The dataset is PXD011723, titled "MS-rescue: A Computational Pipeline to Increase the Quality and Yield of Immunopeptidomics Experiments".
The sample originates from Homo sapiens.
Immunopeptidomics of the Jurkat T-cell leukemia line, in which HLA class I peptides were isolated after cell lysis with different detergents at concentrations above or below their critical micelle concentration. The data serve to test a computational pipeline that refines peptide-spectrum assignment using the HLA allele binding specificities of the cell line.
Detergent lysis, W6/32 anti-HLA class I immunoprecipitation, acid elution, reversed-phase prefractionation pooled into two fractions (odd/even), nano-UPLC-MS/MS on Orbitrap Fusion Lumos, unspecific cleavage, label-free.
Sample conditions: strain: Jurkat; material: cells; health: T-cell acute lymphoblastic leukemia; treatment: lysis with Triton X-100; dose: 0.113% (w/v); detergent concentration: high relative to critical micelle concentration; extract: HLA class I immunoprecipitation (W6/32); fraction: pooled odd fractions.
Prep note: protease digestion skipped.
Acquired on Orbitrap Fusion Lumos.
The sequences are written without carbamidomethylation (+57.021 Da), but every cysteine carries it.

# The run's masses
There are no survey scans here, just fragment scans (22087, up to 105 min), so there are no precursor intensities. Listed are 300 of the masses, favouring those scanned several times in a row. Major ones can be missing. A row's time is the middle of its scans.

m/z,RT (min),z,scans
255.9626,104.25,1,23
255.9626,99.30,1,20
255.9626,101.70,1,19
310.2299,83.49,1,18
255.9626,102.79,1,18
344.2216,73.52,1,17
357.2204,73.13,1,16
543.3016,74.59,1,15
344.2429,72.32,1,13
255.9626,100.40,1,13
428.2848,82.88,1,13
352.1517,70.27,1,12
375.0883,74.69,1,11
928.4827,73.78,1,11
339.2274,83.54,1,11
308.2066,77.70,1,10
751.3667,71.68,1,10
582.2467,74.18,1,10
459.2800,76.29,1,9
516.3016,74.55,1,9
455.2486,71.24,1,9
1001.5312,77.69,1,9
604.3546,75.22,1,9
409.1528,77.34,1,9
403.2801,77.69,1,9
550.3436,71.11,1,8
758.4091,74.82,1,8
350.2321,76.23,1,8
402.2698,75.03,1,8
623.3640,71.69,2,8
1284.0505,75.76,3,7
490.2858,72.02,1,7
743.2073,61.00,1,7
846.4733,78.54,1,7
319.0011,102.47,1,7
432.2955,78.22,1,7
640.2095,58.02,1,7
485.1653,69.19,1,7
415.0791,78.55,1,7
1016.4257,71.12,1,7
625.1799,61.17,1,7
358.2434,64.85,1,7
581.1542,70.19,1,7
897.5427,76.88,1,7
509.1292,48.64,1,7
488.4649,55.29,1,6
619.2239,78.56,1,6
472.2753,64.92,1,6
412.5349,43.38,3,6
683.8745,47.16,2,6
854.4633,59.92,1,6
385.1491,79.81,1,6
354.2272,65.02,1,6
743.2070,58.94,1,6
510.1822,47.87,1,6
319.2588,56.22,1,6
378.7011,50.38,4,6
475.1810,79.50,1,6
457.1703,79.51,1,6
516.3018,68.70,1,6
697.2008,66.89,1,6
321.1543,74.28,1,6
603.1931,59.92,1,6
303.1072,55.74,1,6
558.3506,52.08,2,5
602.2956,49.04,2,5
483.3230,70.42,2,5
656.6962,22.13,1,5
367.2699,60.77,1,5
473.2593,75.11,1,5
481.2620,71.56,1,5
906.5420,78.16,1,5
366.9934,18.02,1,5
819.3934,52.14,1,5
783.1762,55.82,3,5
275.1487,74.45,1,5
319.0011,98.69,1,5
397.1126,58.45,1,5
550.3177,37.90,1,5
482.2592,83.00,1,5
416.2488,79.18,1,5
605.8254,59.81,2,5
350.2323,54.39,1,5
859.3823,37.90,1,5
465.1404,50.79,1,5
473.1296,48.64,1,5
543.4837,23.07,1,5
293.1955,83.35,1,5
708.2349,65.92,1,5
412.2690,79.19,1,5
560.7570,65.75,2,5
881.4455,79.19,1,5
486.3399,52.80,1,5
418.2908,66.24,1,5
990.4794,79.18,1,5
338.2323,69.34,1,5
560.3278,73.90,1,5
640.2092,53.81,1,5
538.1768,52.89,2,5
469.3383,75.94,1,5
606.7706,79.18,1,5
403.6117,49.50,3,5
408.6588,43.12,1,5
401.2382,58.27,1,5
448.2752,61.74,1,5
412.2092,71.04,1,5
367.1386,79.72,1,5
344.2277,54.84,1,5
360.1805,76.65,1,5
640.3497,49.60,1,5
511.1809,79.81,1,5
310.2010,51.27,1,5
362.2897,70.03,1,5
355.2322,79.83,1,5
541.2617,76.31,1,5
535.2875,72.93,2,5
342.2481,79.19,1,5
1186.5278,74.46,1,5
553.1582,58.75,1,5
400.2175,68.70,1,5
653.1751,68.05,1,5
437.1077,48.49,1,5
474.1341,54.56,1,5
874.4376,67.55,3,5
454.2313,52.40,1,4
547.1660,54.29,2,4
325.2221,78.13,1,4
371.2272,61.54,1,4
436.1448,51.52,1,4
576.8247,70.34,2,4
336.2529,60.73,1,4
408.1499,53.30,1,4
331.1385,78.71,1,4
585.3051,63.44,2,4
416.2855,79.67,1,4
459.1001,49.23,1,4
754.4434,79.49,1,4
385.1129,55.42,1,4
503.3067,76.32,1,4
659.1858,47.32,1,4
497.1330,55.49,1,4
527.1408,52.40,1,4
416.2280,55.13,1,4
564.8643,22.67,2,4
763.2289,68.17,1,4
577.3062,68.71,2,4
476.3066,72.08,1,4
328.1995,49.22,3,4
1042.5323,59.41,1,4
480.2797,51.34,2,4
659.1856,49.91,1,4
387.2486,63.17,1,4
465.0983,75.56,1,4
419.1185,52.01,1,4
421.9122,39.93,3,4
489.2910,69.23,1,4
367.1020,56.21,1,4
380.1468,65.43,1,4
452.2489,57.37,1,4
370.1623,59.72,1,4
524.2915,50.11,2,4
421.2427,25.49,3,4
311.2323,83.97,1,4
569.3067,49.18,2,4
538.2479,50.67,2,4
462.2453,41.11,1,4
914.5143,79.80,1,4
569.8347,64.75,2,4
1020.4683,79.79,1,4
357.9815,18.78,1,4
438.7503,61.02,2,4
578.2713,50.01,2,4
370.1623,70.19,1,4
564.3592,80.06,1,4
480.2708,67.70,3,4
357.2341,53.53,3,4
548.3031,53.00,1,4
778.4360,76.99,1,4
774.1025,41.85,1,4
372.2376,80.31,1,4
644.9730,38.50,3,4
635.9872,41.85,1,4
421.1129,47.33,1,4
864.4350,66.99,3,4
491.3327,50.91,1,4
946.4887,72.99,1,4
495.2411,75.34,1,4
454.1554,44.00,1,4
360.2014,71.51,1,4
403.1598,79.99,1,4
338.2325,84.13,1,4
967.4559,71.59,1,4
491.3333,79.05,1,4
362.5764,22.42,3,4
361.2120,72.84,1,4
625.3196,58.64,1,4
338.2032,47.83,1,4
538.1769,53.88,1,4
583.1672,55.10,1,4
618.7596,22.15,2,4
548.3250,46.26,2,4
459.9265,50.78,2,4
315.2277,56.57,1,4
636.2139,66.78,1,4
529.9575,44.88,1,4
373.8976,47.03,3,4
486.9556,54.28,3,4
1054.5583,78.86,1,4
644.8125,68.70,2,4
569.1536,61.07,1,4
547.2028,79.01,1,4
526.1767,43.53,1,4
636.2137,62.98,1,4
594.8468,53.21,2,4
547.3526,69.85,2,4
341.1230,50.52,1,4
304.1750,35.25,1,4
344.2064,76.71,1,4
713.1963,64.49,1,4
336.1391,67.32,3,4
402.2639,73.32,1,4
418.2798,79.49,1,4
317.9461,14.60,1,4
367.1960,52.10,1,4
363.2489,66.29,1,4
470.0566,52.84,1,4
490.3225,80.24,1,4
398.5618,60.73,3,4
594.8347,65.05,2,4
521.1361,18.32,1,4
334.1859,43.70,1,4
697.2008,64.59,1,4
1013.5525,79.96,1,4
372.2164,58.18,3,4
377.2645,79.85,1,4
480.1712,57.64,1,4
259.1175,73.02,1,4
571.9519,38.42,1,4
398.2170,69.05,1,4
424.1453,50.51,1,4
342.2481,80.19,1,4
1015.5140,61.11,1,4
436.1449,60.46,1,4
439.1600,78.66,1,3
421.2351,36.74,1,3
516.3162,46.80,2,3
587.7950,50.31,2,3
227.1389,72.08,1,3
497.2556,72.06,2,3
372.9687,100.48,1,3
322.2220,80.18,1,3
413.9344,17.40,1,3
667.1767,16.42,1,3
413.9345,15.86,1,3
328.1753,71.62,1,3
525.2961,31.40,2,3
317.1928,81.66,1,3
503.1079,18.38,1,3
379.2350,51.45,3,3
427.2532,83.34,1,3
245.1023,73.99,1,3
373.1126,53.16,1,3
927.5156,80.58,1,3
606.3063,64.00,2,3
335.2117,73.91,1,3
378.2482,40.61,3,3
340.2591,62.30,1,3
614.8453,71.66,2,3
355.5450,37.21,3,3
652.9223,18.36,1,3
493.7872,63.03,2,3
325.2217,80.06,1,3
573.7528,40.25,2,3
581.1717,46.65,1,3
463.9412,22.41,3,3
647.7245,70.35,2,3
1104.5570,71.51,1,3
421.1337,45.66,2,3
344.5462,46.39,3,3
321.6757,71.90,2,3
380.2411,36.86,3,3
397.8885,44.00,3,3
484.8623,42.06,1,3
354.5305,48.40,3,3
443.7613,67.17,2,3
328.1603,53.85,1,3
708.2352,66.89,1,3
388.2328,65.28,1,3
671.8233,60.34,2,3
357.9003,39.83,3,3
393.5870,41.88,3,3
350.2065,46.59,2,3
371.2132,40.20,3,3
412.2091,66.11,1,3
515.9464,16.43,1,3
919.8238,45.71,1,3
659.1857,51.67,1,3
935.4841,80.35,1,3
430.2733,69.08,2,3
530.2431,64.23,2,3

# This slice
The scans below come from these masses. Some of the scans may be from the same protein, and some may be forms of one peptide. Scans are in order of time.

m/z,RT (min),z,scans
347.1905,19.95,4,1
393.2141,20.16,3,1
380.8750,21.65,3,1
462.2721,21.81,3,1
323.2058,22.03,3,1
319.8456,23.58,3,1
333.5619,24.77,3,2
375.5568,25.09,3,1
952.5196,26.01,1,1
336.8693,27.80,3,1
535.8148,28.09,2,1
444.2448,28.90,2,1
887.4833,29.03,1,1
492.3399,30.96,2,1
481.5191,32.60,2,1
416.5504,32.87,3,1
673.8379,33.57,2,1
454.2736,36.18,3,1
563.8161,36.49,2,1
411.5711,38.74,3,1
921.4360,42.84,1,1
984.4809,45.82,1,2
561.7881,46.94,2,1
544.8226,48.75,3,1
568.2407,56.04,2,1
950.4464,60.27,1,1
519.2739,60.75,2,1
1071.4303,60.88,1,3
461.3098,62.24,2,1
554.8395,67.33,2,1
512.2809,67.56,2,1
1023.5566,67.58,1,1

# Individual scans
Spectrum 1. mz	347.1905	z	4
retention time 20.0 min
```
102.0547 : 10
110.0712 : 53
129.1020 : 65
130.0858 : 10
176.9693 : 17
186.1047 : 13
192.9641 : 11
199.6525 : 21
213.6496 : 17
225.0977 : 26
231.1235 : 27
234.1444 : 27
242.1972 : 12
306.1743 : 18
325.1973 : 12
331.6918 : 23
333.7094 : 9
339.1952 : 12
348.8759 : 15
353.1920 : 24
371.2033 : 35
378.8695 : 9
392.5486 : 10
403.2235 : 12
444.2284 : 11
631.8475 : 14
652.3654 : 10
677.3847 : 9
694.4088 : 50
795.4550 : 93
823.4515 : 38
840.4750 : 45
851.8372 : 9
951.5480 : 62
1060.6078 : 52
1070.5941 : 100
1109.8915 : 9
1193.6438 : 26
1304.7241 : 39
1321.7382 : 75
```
Ion assignments:
234.1444 → y2
371.2033 → y3
186.1047 → y3 2+
213.6496 → b3 2+
444.2284 → b7 2+
129.1020 → y1-H2O
130.0858 → y1-NH3
353.1920 → y3-H2O
694.4088 → b6-CH4SO
823.4515 → b7-CH4SO
951.5480 → b8-CH4SO
242.1972 → a2
102.0547 → E immonium
110.0712 → H immonium
Likeliest peptide: RIRM[+15.9949]ANEKHSK (0.90)

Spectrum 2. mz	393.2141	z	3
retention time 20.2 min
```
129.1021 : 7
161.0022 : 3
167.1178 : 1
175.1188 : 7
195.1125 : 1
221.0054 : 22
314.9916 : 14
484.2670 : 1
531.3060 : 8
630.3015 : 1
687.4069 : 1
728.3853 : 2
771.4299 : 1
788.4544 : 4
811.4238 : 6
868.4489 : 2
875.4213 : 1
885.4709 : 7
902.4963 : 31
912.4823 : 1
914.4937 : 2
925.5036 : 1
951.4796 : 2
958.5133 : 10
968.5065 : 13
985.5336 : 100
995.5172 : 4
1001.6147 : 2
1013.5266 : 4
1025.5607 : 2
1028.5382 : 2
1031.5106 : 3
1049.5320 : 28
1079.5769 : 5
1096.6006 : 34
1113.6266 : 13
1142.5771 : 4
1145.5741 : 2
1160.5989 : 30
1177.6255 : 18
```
Ion assignments:
175.1188 → y1
531.3060 → y4
687.4069 → y5
788.4544 → y6
902.4963 → y7
1049.5320 → y8
875.4213 → b7
771.4299 → y6-NH3
885.4709 → y7-NH3
985.5336 → y8-CH4SO
630.3015 → b5-NH3
811.4238 → b7-CH4SO
1177.6255 → precursor
Likeliest peptide: KM[+15.9949]NTRPMKR (0.99)

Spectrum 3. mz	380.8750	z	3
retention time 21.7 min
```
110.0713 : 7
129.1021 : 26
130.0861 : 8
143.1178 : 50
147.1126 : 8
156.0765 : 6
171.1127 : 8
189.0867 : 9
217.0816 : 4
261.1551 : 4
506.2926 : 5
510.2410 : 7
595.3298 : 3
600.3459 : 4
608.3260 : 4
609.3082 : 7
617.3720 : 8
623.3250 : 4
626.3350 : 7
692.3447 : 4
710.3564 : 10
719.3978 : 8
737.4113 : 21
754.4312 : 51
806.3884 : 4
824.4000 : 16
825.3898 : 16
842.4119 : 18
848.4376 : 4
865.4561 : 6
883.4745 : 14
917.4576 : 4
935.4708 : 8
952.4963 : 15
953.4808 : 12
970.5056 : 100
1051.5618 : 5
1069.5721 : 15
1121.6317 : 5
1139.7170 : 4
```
Ion assignments:
147.1126 → y1
261.1551 → y2
617.3720 → y5
754.4312 → y6
883.4745 → y7
970.5056 → y8
1069.5721 → y9
171.1127 → b2
129.1021 → y1-H2O
130.0861 → y1-NH3
600.3459 → y5-NH3
737.4113 → y6-NH3
865.4561 → y7-H2O
952.4963 → y8-H2O
953.4808 → y8-NH3
1051.5618 → y9-H2O
143.1178 → a2
189.0867 → int(SE-CO)
217.0816 → int(SE)
510.2410 → int(SEHR)
110.0713 → H immonium
Likeliest peptide: AVSEHRLSNK (0.99)

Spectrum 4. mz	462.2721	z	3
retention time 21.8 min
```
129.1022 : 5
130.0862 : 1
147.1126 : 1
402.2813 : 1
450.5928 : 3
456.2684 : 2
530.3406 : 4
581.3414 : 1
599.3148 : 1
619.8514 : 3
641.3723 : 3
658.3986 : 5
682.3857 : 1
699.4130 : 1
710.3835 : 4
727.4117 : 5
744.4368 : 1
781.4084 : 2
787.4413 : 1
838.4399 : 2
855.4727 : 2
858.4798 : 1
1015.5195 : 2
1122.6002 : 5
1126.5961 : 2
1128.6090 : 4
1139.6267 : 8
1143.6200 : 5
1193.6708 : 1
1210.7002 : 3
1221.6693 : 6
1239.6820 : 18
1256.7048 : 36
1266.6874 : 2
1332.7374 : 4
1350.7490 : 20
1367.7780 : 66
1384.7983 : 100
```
Ion assignments:
147.1126 → y1
402.2813 → y3
530.3406 → y4
658.3986 → y5
787.4413 → y6
858.4798 → y7
1143.6200 → y9
1256.7048 → y10
727.4117 → b6
855.4727 → b7
1139.6267 → b9
619.8514 → b10 2+
129.1022 → y1-H2O
130.0862 → y1-NH3
641.3723 → y5-NH3
1126.5961 → y9-NH3
1239.6820 → y10-NH3
581.3414 → b5-NH3
710.3835 → b6-NH3
838.4399 → b7-NH3
1122.6002 → b9-NH3
1221.6693 → b10-NH3
699.4130 → a6
456.2684 → precursor-H2O 3+
1384.7983 → precursor
Likeliest peptide: KLREAEQQRVK (0.98)

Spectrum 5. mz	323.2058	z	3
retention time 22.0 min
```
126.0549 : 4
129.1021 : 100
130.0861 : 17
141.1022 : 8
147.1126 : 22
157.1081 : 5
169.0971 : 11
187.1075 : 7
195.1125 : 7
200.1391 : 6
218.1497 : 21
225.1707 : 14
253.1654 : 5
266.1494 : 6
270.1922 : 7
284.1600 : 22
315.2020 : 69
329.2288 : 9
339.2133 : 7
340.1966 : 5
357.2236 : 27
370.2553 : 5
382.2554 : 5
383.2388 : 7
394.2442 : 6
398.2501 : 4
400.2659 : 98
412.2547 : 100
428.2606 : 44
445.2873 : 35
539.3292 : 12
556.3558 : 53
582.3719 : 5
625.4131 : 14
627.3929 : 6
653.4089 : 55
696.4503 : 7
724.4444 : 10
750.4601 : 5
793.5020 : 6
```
Ion assignments:
147.1126 → y1
218.1497 → y2
315.2020 → y3
412.2547 → y4
270.1922 → b2
357.2236 → b3
428.2606 → b4
556.3558 → b5
653.4089 → b6
750.4601 → b7
129.1021 → y1-H2O
130.0861 → y1-NH3
200.1391 → y2-H2O
394.2442 → y4-H2O
253.1654 → b2-NH3
339.2133 → b3-H2O
340.1966 → b3-NH3
539.3292 → b5-NH3
329.2288 → a3
400.2659 → a4
625.4131 → a6
141.1022 → int(PA-CO)
169.0971 → int(PA)
195.1125 → int(PP)
266.1494 → int(PPA)
Likeliest peptide: RLSAKPPAK (0.99)

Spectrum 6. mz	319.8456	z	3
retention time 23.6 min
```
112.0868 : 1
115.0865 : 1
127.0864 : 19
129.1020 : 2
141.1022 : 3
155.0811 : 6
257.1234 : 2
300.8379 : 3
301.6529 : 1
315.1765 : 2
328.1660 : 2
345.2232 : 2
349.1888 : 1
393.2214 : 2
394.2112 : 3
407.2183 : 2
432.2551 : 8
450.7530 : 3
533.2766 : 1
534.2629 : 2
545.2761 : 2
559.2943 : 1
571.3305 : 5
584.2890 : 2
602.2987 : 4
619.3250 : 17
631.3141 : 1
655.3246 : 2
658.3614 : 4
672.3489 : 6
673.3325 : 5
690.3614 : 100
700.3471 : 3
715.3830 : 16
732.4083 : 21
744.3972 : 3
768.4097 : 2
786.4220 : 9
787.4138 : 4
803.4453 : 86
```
Ion assignments:
345.2232 → y3
432.2551 → y4
732.4083 → y7
803.4453 → y8
450.7530 → y9 2+
300.8379 → y9 3+
155.0811 → b2
571.3305 → y5-NH3
658.3614 → y6-NH3
715.3830 → y7-NH3
786.4220 → y8-NH3
393.2214 → y8-H2O 2+
127.0864 → a2
112.0868 → R-NH3 immonium
Likeliest peptide: GPAGSRSGRL (0.99)

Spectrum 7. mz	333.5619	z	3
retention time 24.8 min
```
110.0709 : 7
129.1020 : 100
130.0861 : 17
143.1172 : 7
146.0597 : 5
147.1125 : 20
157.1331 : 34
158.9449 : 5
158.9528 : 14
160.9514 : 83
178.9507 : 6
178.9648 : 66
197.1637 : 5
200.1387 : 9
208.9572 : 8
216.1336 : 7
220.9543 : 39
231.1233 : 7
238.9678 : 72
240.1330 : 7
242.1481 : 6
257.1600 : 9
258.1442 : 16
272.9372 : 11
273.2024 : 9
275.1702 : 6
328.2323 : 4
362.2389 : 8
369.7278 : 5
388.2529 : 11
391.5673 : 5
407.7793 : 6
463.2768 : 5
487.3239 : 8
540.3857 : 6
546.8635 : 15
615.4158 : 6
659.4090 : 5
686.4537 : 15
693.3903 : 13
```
Ion assignments:
147.1125 → y1
275.1702 → y2
388.2529 → y3
487.3239 → y4
615.4158 → y5
686.4537 → y6
407.7793 → y7 2+
129.1020 → y1-H2O
130.0861 → y1-NH3
257.1600 → y2-H2O
258.1442 → y2-NH3
157.1331 → a2
328.2323 → int(KAK)
Likeliest peptide: ALKAKVIQK (0.99)

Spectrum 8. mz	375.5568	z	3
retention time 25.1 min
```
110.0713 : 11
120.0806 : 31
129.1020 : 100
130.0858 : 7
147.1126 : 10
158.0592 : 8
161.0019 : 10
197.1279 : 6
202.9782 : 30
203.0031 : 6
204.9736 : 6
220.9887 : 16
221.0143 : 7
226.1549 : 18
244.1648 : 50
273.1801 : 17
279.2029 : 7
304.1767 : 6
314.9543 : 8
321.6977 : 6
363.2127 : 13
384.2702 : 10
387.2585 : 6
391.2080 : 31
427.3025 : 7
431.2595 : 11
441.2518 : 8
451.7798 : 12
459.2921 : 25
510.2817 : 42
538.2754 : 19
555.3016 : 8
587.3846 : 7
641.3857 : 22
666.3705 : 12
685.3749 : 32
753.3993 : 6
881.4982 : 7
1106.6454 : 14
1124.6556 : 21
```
Ion assignments:
147.1126 → y1
244.1648 → y2
459.2921 → y4
587.3846 → y5
304.1767 → b2
391.2080 → b3
538.2754 → b4
666.3705 → b5
753.3993 → b6
881.4982 → b7
441.2518 → b7 2+
129.1020 → y1-H2O
130.0858 → y1-NH3
226.1549 → y2-H2O
363.2127 → a3
510.2817 → a4
1124.6556 → precursor
120.0806 → F immonium
Likeliest peptide: RFSFKSKPK (0.99)

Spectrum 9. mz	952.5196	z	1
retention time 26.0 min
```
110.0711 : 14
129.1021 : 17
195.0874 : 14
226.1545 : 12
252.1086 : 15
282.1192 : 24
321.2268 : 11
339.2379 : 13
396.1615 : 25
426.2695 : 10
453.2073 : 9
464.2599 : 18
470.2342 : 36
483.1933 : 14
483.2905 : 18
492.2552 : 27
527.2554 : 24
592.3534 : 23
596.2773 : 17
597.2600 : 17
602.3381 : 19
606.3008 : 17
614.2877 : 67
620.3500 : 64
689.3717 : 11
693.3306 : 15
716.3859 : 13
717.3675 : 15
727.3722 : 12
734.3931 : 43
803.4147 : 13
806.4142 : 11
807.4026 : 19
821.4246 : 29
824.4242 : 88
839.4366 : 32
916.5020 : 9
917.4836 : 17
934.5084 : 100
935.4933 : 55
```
Ion assignments:
470.2342 → y4
527.2554 → y5
614.2877 → y6
727.3722 → y7
824.4242 → y8
226.1545 → b2
339.2379 → b3
426.2695 → b4
483.2905 → b5
620.3500 → b6
734.3931 → b7
821.4246 → b8
453.2073 → y4-NH3
596.2773 → y6-H2O
597.2600 → y6-NH3
806.4142 → y8-H2O
807.4026 → y8-NH3
602.3381 → b6-H2O
716.3859 → b7-H2O
717.3675 → b7-NH3
803.4147 → b8-H2O
592.3534 → a6
934.5084 → precursor-H2O
935.4933 → precursor-NH3
195.0874 → int(GH)
252.1086 → int(HN)
282.1192 → int(SGH)
396.1615 → int(SGHN)
492.2552 → int(PISGH)
606.3008 → int(PISGHN)
110.0711 → H immonium
Likeliest peptide: KPISGHNSL (0.99)

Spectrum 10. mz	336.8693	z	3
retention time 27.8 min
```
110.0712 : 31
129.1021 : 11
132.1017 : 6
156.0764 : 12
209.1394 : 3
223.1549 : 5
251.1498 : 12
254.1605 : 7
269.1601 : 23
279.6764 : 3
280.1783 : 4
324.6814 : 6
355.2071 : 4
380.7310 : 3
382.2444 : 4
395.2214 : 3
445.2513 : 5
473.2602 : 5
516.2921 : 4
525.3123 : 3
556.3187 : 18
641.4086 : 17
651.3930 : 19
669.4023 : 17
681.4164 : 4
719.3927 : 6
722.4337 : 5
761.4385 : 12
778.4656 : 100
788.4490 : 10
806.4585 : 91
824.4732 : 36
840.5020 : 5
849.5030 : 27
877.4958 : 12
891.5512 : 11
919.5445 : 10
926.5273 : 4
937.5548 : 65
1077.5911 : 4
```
Ion assignments:
132.1017 → y1
269.1601 → y2
382.2444 → y3
840.5020 → y7
937.5548 → y8
877.4958 → b8
251.1498 → y2-H2O
919.5445 → y8-H2O
722.4337 → b7-H2O
849.5030 → a8
556.3187 → int(PRSSK)
669.4023 → int(PRSSKL)
110.0712 → H immonium
Likeliest peptide: APRSSKLHL (0.85) or APLSRKSHI (0.10)

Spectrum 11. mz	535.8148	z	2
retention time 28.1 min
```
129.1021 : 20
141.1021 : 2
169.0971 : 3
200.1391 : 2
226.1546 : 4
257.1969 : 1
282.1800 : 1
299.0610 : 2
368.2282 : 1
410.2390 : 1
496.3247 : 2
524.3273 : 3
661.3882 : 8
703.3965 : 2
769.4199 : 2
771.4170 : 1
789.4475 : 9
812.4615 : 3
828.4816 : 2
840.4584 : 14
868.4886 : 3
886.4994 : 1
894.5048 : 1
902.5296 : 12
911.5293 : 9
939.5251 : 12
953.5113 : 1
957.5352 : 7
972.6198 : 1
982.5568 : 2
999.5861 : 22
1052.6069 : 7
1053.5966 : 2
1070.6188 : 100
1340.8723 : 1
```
Ion assignments:
368.2282 → y3
524.3273 → y4
661.3882 → y5
789.4475 → y6
902.5296 → y7
999.5861 → y8
169.0971 → b2
282.1800 → b3
410.2390 → b4
703.3965 → b6
840.4584 → b7
939.5251 → b8
982.5568 → y8-NH3
141.1021 → a2
812.4615 → a7
911.5293 → a8
1070.6188 → precursor
769.4199 → int(PLQHRH)
Likeliest peptide: APLQHRHVL (0.99)

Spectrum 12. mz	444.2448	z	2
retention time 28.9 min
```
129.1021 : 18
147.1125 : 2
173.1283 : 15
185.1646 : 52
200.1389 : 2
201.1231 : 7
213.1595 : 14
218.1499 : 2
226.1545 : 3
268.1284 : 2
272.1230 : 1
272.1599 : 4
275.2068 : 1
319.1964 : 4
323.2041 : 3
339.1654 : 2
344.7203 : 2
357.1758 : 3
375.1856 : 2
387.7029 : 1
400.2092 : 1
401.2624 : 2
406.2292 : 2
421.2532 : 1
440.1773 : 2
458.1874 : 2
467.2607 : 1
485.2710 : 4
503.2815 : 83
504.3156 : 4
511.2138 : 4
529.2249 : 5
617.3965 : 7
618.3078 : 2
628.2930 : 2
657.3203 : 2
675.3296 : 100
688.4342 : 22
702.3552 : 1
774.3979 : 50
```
Ion assignments:
147.1125 → y1
218.1499 → y2
319.1964 → y3
406.2292 → y4
503.2815 → y5
618.3078 → y6
675.3296 → y7
774.3979 → y8
387.7029 → y8 2+
213.1595 → b2
129.1021 → y1-H2O
200.1389 → y2-H2O
201.1231 → y2-NH3
485.2710 → y5-H2O
657.3203 → y7-H2O
185.1646 → a2
272.1230 → int(VGD)
357.1758 → int(PSTA)
Likeliest peptide: IVGDPSTAK (0.99)

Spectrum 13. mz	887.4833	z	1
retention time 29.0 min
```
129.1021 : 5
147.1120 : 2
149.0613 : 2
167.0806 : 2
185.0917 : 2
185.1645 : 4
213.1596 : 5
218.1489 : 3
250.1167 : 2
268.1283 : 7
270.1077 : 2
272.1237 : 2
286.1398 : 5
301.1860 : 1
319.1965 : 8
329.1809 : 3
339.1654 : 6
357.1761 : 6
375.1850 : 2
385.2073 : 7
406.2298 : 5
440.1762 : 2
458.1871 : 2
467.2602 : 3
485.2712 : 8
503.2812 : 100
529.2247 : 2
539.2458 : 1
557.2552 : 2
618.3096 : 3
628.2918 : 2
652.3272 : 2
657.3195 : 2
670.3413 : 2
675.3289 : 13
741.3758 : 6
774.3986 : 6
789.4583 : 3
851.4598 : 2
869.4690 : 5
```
The same neutral mass as scan 12, in a different charge state and at about the same time. Shared peaks include that scan's y1, y2, y3, y4, y5, y6, y7 and y8.
Ion assignments:
147.1120 → y1
218.1489 → y2
319.1965 → y3
406.2298 → y4
503.2812 → y5
618.3096 → y6
675.3289 → y7
774.3986 → y8
213.1596 → b2
385.2073 → b4
670.3413 → b7
741.3758 → b8
129.1021 → y1-H2O
301.1860 → y3-H2O
485.2712 → y5-H2O
657.3195 → y7-H2O
652.3272 → b7-H2O
185.1645 → a2
869.4690 → precursor-H2O
167.0806 → int(PS-H2O)
185.0917 → int(PS)
268.1283 → int(PST-H2O)
270.1077 → int(GDP)
272.1237 → int(VGD)
286.1398 → int(PST)
357.1761 → int(PSTA)
Likeliest peptide: IVGDPSTAK (0.99)

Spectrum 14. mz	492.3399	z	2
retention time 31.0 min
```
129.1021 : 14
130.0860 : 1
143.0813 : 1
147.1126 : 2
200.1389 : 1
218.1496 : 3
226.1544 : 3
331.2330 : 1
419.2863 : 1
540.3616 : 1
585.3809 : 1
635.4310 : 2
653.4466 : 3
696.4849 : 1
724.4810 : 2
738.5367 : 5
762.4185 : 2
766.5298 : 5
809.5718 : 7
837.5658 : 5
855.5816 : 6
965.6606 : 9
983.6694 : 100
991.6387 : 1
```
Ion assignments:
147.1126 → y1
218.1496 → y2
331.2330 → y3
540.3616 → b5
653.4466 → b6
766.5298 → b7
837.5658 → b8
419.2863 → b8 2+
129.1021 → y1-H2O
130.0860 → y1-NH3
200.1389 → y2-H2O
635.4310 → b6-H2O
738.5367 → a7
809.5718 → a8
983.6694 → precursor
Likeliest peptide: RLAAKLLAK (0.90)

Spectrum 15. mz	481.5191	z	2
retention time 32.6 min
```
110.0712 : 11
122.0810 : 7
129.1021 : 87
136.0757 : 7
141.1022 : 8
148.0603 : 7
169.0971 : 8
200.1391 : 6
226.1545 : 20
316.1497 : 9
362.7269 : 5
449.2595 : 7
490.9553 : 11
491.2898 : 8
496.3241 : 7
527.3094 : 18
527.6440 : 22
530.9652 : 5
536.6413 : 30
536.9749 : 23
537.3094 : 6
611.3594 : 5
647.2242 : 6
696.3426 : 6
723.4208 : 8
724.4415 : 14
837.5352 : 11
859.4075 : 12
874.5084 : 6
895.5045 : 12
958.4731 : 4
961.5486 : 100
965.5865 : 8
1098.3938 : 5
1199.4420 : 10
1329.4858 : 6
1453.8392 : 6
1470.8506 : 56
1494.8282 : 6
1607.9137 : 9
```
Ion assignments: none
Likeliest peptide: unidentified

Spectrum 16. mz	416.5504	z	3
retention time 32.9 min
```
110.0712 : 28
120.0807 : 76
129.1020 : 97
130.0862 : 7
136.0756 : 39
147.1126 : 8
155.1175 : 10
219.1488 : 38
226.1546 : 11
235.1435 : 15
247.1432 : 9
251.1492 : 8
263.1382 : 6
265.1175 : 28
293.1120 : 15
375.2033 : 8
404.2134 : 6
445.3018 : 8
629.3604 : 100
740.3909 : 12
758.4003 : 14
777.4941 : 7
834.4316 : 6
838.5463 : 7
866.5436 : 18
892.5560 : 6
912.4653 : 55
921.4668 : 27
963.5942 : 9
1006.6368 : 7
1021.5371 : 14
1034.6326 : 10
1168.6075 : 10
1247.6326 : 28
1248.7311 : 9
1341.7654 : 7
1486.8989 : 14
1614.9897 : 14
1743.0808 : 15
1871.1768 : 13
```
Ion assignments:
147.1126 → y1
834.4316 → y7
251.1492 → b2
129.1020 → y1-H2O
130.0862 → y1-NH3
1247.6326 → precursor
110.0712 → H immonium
136.0756 → Y immonium
Likeliest peptide: HLYDLSRSEK (0.90)

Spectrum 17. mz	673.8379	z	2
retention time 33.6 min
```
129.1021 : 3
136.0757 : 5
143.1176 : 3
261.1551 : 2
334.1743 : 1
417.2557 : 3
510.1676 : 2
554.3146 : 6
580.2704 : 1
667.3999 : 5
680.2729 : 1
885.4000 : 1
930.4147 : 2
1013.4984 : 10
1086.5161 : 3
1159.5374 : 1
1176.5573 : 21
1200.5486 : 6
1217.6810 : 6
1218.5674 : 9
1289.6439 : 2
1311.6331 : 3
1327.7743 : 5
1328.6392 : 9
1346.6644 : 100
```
Ion assignments:
261.1551 → y2
1013.4984 → y8
1176.5573 → y9
1289.6439 → y10
334.1743 → b3
1086.5161 → b9
1200.5486 → b10
129.1021 → y1-H2O
1159.5374 → y9-NH3
580.2704 → y9-NH3 2+
143.1176 → a2
1346.6644 → precursor
136.0757 → Y immonium
Likeliest peptide: GIYEYTLVM[+15.9949]NK (0.99)

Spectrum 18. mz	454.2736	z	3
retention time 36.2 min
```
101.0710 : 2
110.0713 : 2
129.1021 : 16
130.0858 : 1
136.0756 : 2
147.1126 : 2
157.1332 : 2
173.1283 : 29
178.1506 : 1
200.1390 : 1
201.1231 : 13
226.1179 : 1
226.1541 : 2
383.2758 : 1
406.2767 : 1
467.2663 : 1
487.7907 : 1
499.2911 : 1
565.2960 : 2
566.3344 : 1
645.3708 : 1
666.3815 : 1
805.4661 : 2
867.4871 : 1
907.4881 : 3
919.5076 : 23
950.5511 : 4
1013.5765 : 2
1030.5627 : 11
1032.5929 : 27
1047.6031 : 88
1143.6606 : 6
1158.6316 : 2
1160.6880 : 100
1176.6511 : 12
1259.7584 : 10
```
Ion assignments:
147.1126 → y1
950.5511 → y7
1047.6031 → y8
1160.6880 → y9
1259.7584 → y10
201.1231 → b2
129.1021 → y1-H2O
130.0858 → y1-NH3
805.4661 → y6-NH3
467.2663 → y7-NH3 2+
1143.6606 → y9-NH3
173.1283 → a2
226.1179 → int(PQ)
101.0710 → Q immonium
136.0756 → Y immonium
Likeliest peptide: TVLPQSIYRRK (0.99)

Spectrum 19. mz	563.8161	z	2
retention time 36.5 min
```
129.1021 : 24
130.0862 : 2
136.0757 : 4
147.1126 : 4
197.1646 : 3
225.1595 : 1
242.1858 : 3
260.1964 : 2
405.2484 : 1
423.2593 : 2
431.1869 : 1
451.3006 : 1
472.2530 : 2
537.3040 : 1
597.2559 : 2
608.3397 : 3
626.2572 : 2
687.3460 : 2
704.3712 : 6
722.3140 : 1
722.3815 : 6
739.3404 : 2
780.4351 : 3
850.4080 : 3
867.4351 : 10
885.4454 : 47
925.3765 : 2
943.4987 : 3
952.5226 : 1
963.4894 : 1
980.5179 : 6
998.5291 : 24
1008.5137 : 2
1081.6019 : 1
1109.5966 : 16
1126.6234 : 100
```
Ion assignments:
147.1126 → y1
260.1964 → y2
423.2593 → y3
537.3040 → y4
608.3397 → y5
722.3815 → y6
885.4454 → y7
998.5291 → y8
242.1858 → b2
405.2484 → b3
704.3712 → b6
867.4351 → b7
980.5179 → b8
129.1021 → y1-H2O
130.0862 → y1-NH3
225.1595 → b2-NH3
687.3460 → b6-NH3
850.4080 → b7-NH3
963.4894 → b8-NH3
952.5226 → a8
1126.6234 → precursor
136.0757 → Y immonium
Likeliest peptide: KIYNANYLK (0.99)

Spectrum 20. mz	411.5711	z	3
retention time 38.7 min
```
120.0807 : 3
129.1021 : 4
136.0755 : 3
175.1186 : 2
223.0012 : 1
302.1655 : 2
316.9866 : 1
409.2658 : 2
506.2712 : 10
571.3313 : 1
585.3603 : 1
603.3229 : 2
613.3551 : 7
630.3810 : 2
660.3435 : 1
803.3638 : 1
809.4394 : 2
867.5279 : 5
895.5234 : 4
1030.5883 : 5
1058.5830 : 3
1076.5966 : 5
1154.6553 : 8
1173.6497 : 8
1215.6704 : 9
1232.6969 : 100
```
Ion assignments:
175.1186 → y1
506.2712 → y4
603.3229 → y5
302.1655 → y5 2+
660.3435 → y6
1076.5966 → y9
630.3810 → b5
895.5234 → b8
1058.5830 → b9
409.2658 → b3-NH3
613.3551 → b5-NH3
867.5279 → a8
1030.5883 → a9
1232.6969 → precursor
120.0807 → F immonium
136.0755 → Y immonium
Likeliest peptide: RLRFGPPAYR (0.99)

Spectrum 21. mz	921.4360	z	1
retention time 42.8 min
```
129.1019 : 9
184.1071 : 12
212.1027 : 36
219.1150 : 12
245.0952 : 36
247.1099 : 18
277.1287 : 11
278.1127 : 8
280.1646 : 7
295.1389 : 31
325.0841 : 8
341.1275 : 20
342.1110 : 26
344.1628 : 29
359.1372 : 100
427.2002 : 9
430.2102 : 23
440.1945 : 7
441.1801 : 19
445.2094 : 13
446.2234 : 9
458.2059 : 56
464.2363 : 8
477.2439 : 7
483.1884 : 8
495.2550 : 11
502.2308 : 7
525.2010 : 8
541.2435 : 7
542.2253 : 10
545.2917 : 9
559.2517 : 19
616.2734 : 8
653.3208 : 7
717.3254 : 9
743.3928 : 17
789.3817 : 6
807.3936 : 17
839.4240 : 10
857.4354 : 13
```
Ion assignments:
464.2363 → y5
807.3936 → y8
212.1027 → b2
359.1372 → b3
458.2059 → b4
559.2517 → b5
616.2734 → b6
717.3254 → b7
446.2234 → y5-H2O
545.2917 → y6-H2O
743.3928 → y8-CH4SO
789.3817 → y8-H2O
295.1389 → b3-CH4SO
440.1945 → b4-H2O
441.1801 → b4-NH3
495.2550 → b5-CH4SO
541.2435 → b5-H2O
542.2253 → b5-NH3
653.3208 → b7-CH4SO
184.1071 → a2
430.2102 → a4
857.4354 → precursor-CH4SO
219.1150 → int(M[+15.9949]V-CO)
245.0952 → int(PM[+15.9949])
247.1099 → int(M[+15.9949]V)
344.1628 → int(PM[+15.9949]V)
445.2094 → int(PM[+15.9949]VT)
502.2308 → int(PM[+15.9949]VTG)
Likeliest peptide: NPM[+15.9949]VTGTSV (0.99)

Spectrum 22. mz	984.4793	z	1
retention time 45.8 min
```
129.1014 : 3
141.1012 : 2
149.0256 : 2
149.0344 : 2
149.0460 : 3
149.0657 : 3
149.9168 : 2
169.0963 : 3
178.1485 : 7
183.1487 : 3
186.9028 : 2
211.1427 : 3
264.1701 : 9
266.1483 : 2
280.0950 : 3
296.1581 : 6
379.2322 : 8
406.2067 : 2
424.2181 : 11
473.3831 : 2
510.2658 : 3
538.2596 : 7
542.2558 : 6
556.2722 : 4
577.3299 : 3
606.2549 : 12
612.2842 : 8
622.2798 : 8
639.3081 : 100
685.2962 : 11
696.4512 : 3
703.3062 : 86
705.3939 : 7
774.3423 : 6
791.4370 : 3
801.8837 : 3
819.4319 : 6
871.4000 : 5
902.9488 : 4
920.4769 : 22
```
Ion assignments:
280.0950 → y2
606.2549 → y5
703.3062 → y6
774.3423 → y7
871.4000 → y8
211.1427 → b2
379.2322 → b4
577.3299 → b6
705.3939 → b7
819.4319 → b8
542.2558 → y5-CH4SO
639.3081 → y6-CH4SO
685.2962 → y6-H2O
183.1487 → a2
791.4370 → a8
920.4769 → precursor-CH4SO
266.1483 → int(PAP)
296.1581 → int(PPT)
424.2181 → int(PPTQ)
538.2596 → int(PPTQN)
Likeliest peptide: LPAPPTQNM[+15.9949] (0.99)

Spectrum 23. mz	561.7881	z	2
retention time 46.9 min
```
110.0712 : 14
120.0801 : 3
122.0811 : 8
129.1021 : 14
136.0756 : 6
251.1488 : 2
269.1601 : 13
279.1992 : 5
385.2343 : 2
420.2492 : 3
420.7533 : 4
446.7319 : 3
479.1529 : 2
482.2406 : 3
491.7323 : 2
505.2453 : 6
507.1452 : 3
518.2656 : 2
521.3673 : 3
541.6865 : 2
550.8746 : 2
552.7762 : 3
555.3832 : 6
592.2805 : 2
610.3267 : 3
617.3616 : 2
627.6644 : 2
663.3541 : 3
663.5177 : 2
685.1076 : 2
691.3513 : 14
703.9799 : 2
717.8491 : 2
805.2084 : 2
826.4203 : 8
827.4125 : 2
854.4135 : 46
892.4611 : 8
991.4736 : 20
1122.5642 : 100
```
Ion assignments:
269.1601 → y2
518.2656 → y8 2+
592.2805 → b5
691.3513 → b6
854.4135 → b7
991.4736 → b8
251.1488 → y2-H2O
663.3541 → a6
826.4203 → a7
552.7762 → precursor-H2O 2+
1122.5642 → precursor
110.0712 → H immonium
120.0801 → F immonium
136.0756 → Y immonium
Likeliest peptide: SRFSNVYHL (0.90)

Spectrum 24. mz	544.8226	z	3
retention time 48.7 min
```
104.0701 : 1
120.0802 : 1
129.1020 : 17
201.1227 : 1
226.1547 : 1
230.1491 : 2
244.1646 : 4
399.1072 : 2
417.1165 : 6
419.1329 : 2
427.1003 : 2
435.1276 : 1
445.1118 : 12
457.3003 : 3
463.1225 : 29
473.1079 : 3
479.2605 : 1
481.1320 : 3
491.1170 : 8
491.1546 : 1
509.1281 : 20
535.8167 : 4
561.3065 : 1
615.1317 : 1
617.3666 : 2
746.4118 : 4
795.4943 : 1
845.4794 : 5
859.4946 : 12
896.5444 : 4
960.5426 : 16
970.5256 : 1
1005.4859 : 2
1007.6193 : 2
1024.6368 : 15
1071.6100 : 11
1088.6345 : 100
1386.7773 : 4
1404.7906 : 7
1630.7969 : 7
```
Ion assignments: none
Likeliest peptide: no peptide assigned

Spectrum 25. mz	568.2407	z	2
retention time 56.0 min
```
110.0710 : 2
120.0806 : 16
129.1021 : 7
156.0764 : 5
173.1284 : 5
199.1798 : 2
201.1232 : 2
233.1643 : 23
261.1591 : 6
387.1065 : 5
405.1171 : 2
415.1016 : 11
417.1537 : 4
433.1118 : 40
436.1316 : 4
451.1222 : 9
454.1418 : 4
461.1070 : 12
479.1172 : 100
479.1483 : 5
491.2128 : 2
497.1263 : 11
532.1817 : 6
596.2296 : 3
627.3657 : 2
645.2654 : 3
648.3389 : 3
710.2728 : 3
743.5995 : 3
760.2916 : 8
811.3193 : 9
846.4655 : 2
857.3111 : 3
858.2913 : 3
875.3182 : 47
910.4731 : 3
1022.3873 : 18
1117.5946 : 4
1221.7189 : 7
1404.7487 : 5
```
Ion assignments:
417.1537 → y3
532.1817 → y4
645.2654 → y5
760.2916 → y6
875.3182 → y7
1022.3873 → y8
261.1591 → b2
491.2128 → b4
811.3193 → y7-CH4SO
857.3111 → y7-H2O
858.2913 → y7-NH3
233.1643 → a2
110.0710 → H immonium
120.0806 → F immonium
Likeliest peptide: LFDDIDHNM[+15.9949] (0.98)

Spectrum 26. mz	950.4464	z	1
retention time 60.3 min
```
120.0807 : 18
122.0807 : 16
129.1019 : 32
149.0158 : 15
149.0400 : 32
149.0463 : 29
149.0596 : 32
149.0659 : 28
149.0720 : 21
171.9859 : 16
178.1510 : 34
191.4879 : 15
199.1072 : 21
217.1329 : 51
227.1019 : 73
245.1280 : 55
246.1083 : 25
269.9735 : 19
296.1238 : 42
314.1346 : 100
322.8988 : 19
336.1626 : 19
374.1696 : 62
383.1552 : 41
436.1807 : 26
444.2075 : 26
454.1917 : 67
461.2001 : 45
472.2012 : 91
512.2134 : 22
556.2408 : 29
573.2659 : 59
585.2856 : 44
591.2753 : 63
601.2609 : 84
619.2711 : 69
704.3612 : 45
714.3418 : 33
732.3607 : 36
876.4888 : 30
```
Ion assignments:
245.1280 → b2
374.1696 → b3
461.2001 → b4
619.2711 → b6
732.3607 → b7
601.2609 → b6-H2O
714.3418 → b7-H2O
217.1329 → a2
591.2753 → a6
704.3612 → a7
246.1083 → int(SSA)
296.1238 → int(PES-H2O)
314.1346 → int(PES)
472.2012 → int(PESSA)
585.2856 → int(PESSAI)
120.0807 → F immonium
Likeliest peptide: FPESSAIEA (0.98)

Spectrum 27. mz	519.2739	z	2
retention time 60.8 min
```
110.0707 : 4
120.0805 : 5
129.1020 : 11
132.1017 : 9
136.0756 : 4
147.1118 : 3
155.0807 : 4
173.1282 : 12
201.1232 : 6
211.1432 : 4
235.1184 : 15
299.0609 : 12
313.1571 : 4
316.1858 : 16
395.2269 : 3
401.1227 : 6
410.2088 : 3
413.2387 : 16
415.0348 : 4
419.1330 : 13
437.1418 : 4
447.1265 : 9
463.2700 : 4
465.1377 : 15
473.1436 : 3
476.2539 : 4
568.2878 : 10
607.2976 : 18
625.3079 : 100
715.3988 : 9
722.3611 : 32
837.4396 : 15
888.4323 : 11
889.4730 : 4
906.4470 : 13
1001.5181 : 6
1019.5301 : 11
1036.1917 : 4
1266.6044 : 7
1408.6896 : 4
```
Ion assignments:
132.1017 → y1
316.1858 → y3
413.2387 → y4
235.1184 → b2
568.2878 → b5
625.3079 → b6
313.1571 → b6 2+
722.3611 → b7
410.2088 → b8 2+
906.4470 → b9
201.1232 → y2-H2O
395.2269 → y4-H2O
607.2976 → b6-H2O
888.4323 → b9-H2O
155.0807 → int(GP)
110.0707 → H immonium
136.0756 → Y immonium
Likeliest peptide: HPYGLGPPSL (0.99)

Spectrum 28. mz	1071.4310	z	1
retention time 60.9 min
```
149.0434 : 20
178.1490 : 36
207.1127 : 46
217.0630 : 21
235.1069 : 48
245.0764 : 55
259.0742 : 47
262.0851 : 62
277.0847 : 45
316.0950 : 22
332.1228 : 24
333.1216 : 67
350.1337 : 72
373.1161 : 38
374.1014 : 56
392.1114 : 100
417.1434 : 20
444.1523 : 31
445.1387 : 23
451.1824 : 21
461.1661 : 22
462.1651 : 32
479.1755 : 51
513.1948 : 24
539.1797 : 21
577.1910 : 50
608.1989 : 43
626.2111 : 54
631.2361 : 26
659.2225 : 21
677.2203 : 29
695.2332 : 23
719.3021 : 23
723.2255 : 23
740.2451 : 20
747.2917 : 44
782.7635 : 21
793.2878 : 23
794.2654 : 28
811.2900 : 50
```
Ion assignments:
235.1069 → b2
350.1337 → b3
479.1755 → b4
626.2111 → b5
811.2900 → b7
461.1661 → b4-H2O
608.1989 → b5-H2O
723.2255 → b6-NH3
747.2917 → b7-CH4SO
794.2654 → b7-NH3
207.1127 → a2
451.1824 → a4
333.1216 → int(M[+15.9949]NA)
374.1014 → int(DEM[+15.9949]-H2O)
392.1114 → int(DEM[+15.9949])
462.1651 → int(EM[+15.9949]NA)
539.1797 → int(FDEM[+15.9949])
Likeliest peptide: SFDEM[+15.9949]NAEL (0.99)

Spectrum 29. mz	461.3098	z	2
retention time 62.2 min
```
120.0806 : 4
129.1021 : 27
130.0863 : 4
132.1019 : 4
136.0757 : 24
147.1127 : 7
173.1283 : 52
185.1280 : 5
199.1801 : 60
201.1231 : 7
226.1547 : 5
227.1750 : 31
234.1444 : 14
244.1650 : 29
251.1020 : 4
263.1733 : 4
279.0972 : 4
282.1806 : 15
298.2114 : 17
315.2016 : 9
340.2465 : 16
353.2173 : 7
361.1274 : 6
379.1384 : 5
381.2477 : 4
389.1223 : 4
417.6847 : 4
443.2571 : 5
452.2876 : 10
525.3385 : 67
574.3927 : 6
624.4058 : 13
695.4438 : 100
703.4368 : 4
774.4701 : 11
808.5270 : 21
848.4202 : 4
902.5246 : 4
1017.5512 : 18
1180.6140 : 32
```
Ion assignments:
147.1127 → y1
244.1650 → y2
624.4058 → y6
808.5270 → y8
185.1280 → b2
298.2114 → b3
129.1021 → y1-H2O
130.0863 → y1-NH3
226.1547 → y2-H2O
Likeliest peptide: IALGLPIPK (0.90)
Probable co-eluting peptide: SLYDQAEKLVSK [z=3] - b2 201.1231, y2 234.1444, y5 574.3927, y6 703.4368, y7 774.4701, y8 902.5246, y9 1017.5512, y10 1180.6140

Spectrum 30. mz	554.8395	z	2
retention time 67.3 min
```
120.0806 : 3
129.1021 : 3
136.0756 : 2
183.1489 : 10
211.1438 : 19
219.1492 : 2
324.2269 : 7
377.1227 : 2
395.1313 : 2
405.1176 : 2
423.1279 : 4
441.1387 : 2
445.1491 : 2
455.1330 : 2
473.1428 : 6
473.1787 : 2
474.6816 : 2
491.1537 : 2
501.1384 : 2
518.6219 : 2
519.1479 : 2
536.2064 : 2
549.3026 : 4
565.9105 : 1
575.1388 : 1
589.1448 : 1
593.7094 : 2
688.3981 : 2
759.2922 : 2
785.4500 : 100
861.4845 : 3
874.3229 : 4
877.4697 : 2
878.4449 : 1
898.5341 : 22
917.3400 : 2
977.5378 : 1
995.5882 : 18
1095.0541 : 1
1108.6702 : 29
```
Ion assignments: none
Likeliest peptide: unknown

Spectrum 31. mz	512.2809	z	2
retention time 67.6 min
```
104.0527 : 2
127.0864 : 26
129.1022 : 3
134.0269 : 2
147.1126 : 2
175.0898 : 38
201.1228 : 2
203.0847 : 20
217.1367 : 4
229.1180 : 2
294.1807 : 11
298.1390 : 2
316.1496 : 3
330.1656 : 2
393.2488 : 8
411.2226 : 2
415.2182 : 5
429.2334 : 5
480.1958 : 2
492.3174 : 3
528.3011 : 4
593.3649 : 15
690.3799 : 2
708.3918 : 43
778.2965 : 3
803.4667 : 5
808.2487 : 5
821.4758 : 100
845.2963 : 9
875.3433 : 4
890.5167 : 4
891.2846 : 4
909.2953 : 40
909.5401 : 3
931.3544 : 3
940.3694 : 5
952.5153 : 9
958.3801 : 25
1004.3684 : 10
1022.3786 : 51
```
Ion assignments:
147.1126 → y1
294.1807 → y2
393.2488 → y3
492.3174 → y4
593.3649 → y5
708.3918 → y6
821.4758 → y7
952.5153 → y8
203.0847 → b2
129.1022 → y1-H2O
690.3799 → y6-H2O
803.4667 → y7-H2O
175.0898 → a2
201.1228 → int(TV)
229.1180 → int(LD)
298.1390 → int(DTV-H2O)
316.1496 → int(DTV)
330.1656 → int(LDT)
415.2182 → int(DTVV)
429.2334 → int(LDTV)
104.0527 → M immonium
Likeliest peptide: AMLDTVVFK (0.99)

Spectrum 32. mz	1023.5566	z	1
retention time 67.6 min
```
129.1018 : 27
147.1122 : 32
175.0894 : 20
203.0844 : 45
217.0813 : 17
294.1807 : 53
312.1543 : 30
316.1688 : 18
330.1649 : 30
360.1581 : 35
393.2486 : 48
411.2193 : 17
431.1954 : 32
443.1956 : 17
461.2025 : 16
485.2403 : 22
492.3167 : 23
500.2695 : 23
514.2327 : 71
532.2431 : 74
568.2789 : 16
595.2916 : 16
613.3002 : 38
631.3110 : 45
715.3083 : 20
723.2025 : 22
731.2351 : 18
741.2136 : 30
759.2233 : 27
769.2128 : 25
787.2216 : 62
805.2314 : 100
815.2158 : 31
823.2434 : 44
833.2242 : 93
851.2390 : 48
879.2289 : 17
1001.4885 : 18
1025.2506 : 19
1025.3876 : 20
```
Same neutral mass as scan 31, in a different charge state and at about the same time. Recurring here: scan 31's b2, y1, y2, y3 and y4.
Ion assignments:
147.1122 → y1
294.1807 → y2
393.2486 → y3
492.3167 → y4
203.0844 → b2
316.1688 → b3
431.1954 → b4
532.2431 → b5
631.3110 → b6
129.1018 → y1-H2O
514.2327 → b5-H2O
613.3002 → b6-H2O
175.0894 → a2
312.1543 → int(LDT-H2O)
330.1649 → int(LDT)
360.1581 → int(MLD)
461.2025 → int(MLDT)
Likeliest peptide: AMLDTVVFK (0.99)

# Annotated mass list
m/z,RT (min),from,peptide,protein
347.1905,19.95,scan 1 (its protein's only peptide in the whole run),RIRM[+15.9949]ANEKHSK,SERP1 (or a close relative) (rests on one peptide)
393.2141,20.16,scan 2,KM[+15.9949]NTRPMKR,SUPT20H
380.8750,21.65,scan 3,AVSEHRLSNK,PTOV1
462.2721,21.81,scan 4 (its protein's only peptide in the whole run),KLREAEQQRVK,GLE1 (rests on one peptide)
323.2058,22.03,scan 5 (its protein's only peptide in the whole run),RLSAKPPAK,HMGN1 (rests on one peptide)
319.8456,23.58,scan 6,GPAGSRSGRL,YRDC
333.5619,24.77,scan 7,ALKAKVIQK,TNRC18
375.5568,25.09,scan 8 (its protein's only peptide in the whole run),RFSFKSKPK,C2CD2L (rests on one peptide)
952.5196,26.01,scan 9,KPISGHNSL,TRBV12-3
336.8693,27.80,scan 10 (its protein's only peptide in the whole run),APRSSKLHL,LETMD1 (rests on one peptide)
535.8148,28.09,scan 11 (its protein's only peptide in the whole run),APLQHRHVL,MIDN (rests on one peptide)
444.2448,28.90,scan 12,IVGDPSTAK,MCM6
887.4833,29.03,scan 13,IVGDPSTAK,MCM6
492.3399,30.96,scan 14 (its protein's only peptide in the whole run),RLAAKLLAK,GALK2 (rests on one peptide)
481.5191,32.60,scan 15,no label,-
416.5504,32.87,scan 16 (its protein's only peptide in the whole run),HLYDLSRSEK,NBAS (rests on one peptide)
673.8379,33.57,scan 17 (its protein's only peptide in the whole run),GIYEYTLVM[+15.9949]NK,C8B (rests on one peptide)
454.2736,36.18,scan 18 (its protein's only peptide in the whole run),TVLPQSIYRRK,CCDC152 (rests on one peptide)
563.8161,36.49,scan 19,KIYNANYLK,FAM216A
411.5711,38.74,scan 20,RLRFGPPAYR,PMPCA
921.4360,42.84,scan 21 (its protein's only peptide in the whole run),NPM[+15.9949]VTGTSV,PSMB4 (rests on one peptide)
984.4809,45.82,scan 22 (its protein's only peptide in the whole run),LPAPPTQNM[+15.9949],SS18L1 (or a close relative) (rests on one peptide)
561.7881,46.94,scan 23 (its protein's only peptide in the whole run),SRFSNVYHL,PITHD1 (rests on one peptide)
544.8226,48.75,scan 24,no label,-
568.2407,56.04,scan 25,LFDDIDHNM[+15.9949],OGA
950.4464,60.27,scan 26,FPESSAIEA,SON
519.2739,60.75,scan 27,HPYGLGPPSL,TNRC18
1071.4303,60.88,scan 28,SFDEM[+15.9949]NAEL,NDC80
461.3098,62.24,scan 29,IALGLPIPK,-
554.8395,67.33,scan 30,no label,-
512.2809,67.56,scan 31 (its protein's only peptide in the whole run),AMLDTVVFK,PSMD14 (rests on one peptide)
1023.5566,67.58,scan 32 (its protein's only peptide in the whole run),AMLDTVVFK,PSMD14 (rests on one peptide)

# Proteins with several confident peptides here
- Scans 7 and 27: 2 peptides of Trinucleotide repeat-containing gene 18 protein (TNRC18, O15417). These scans cover residues 818-827 and 1003-1011 of its 2968 residues.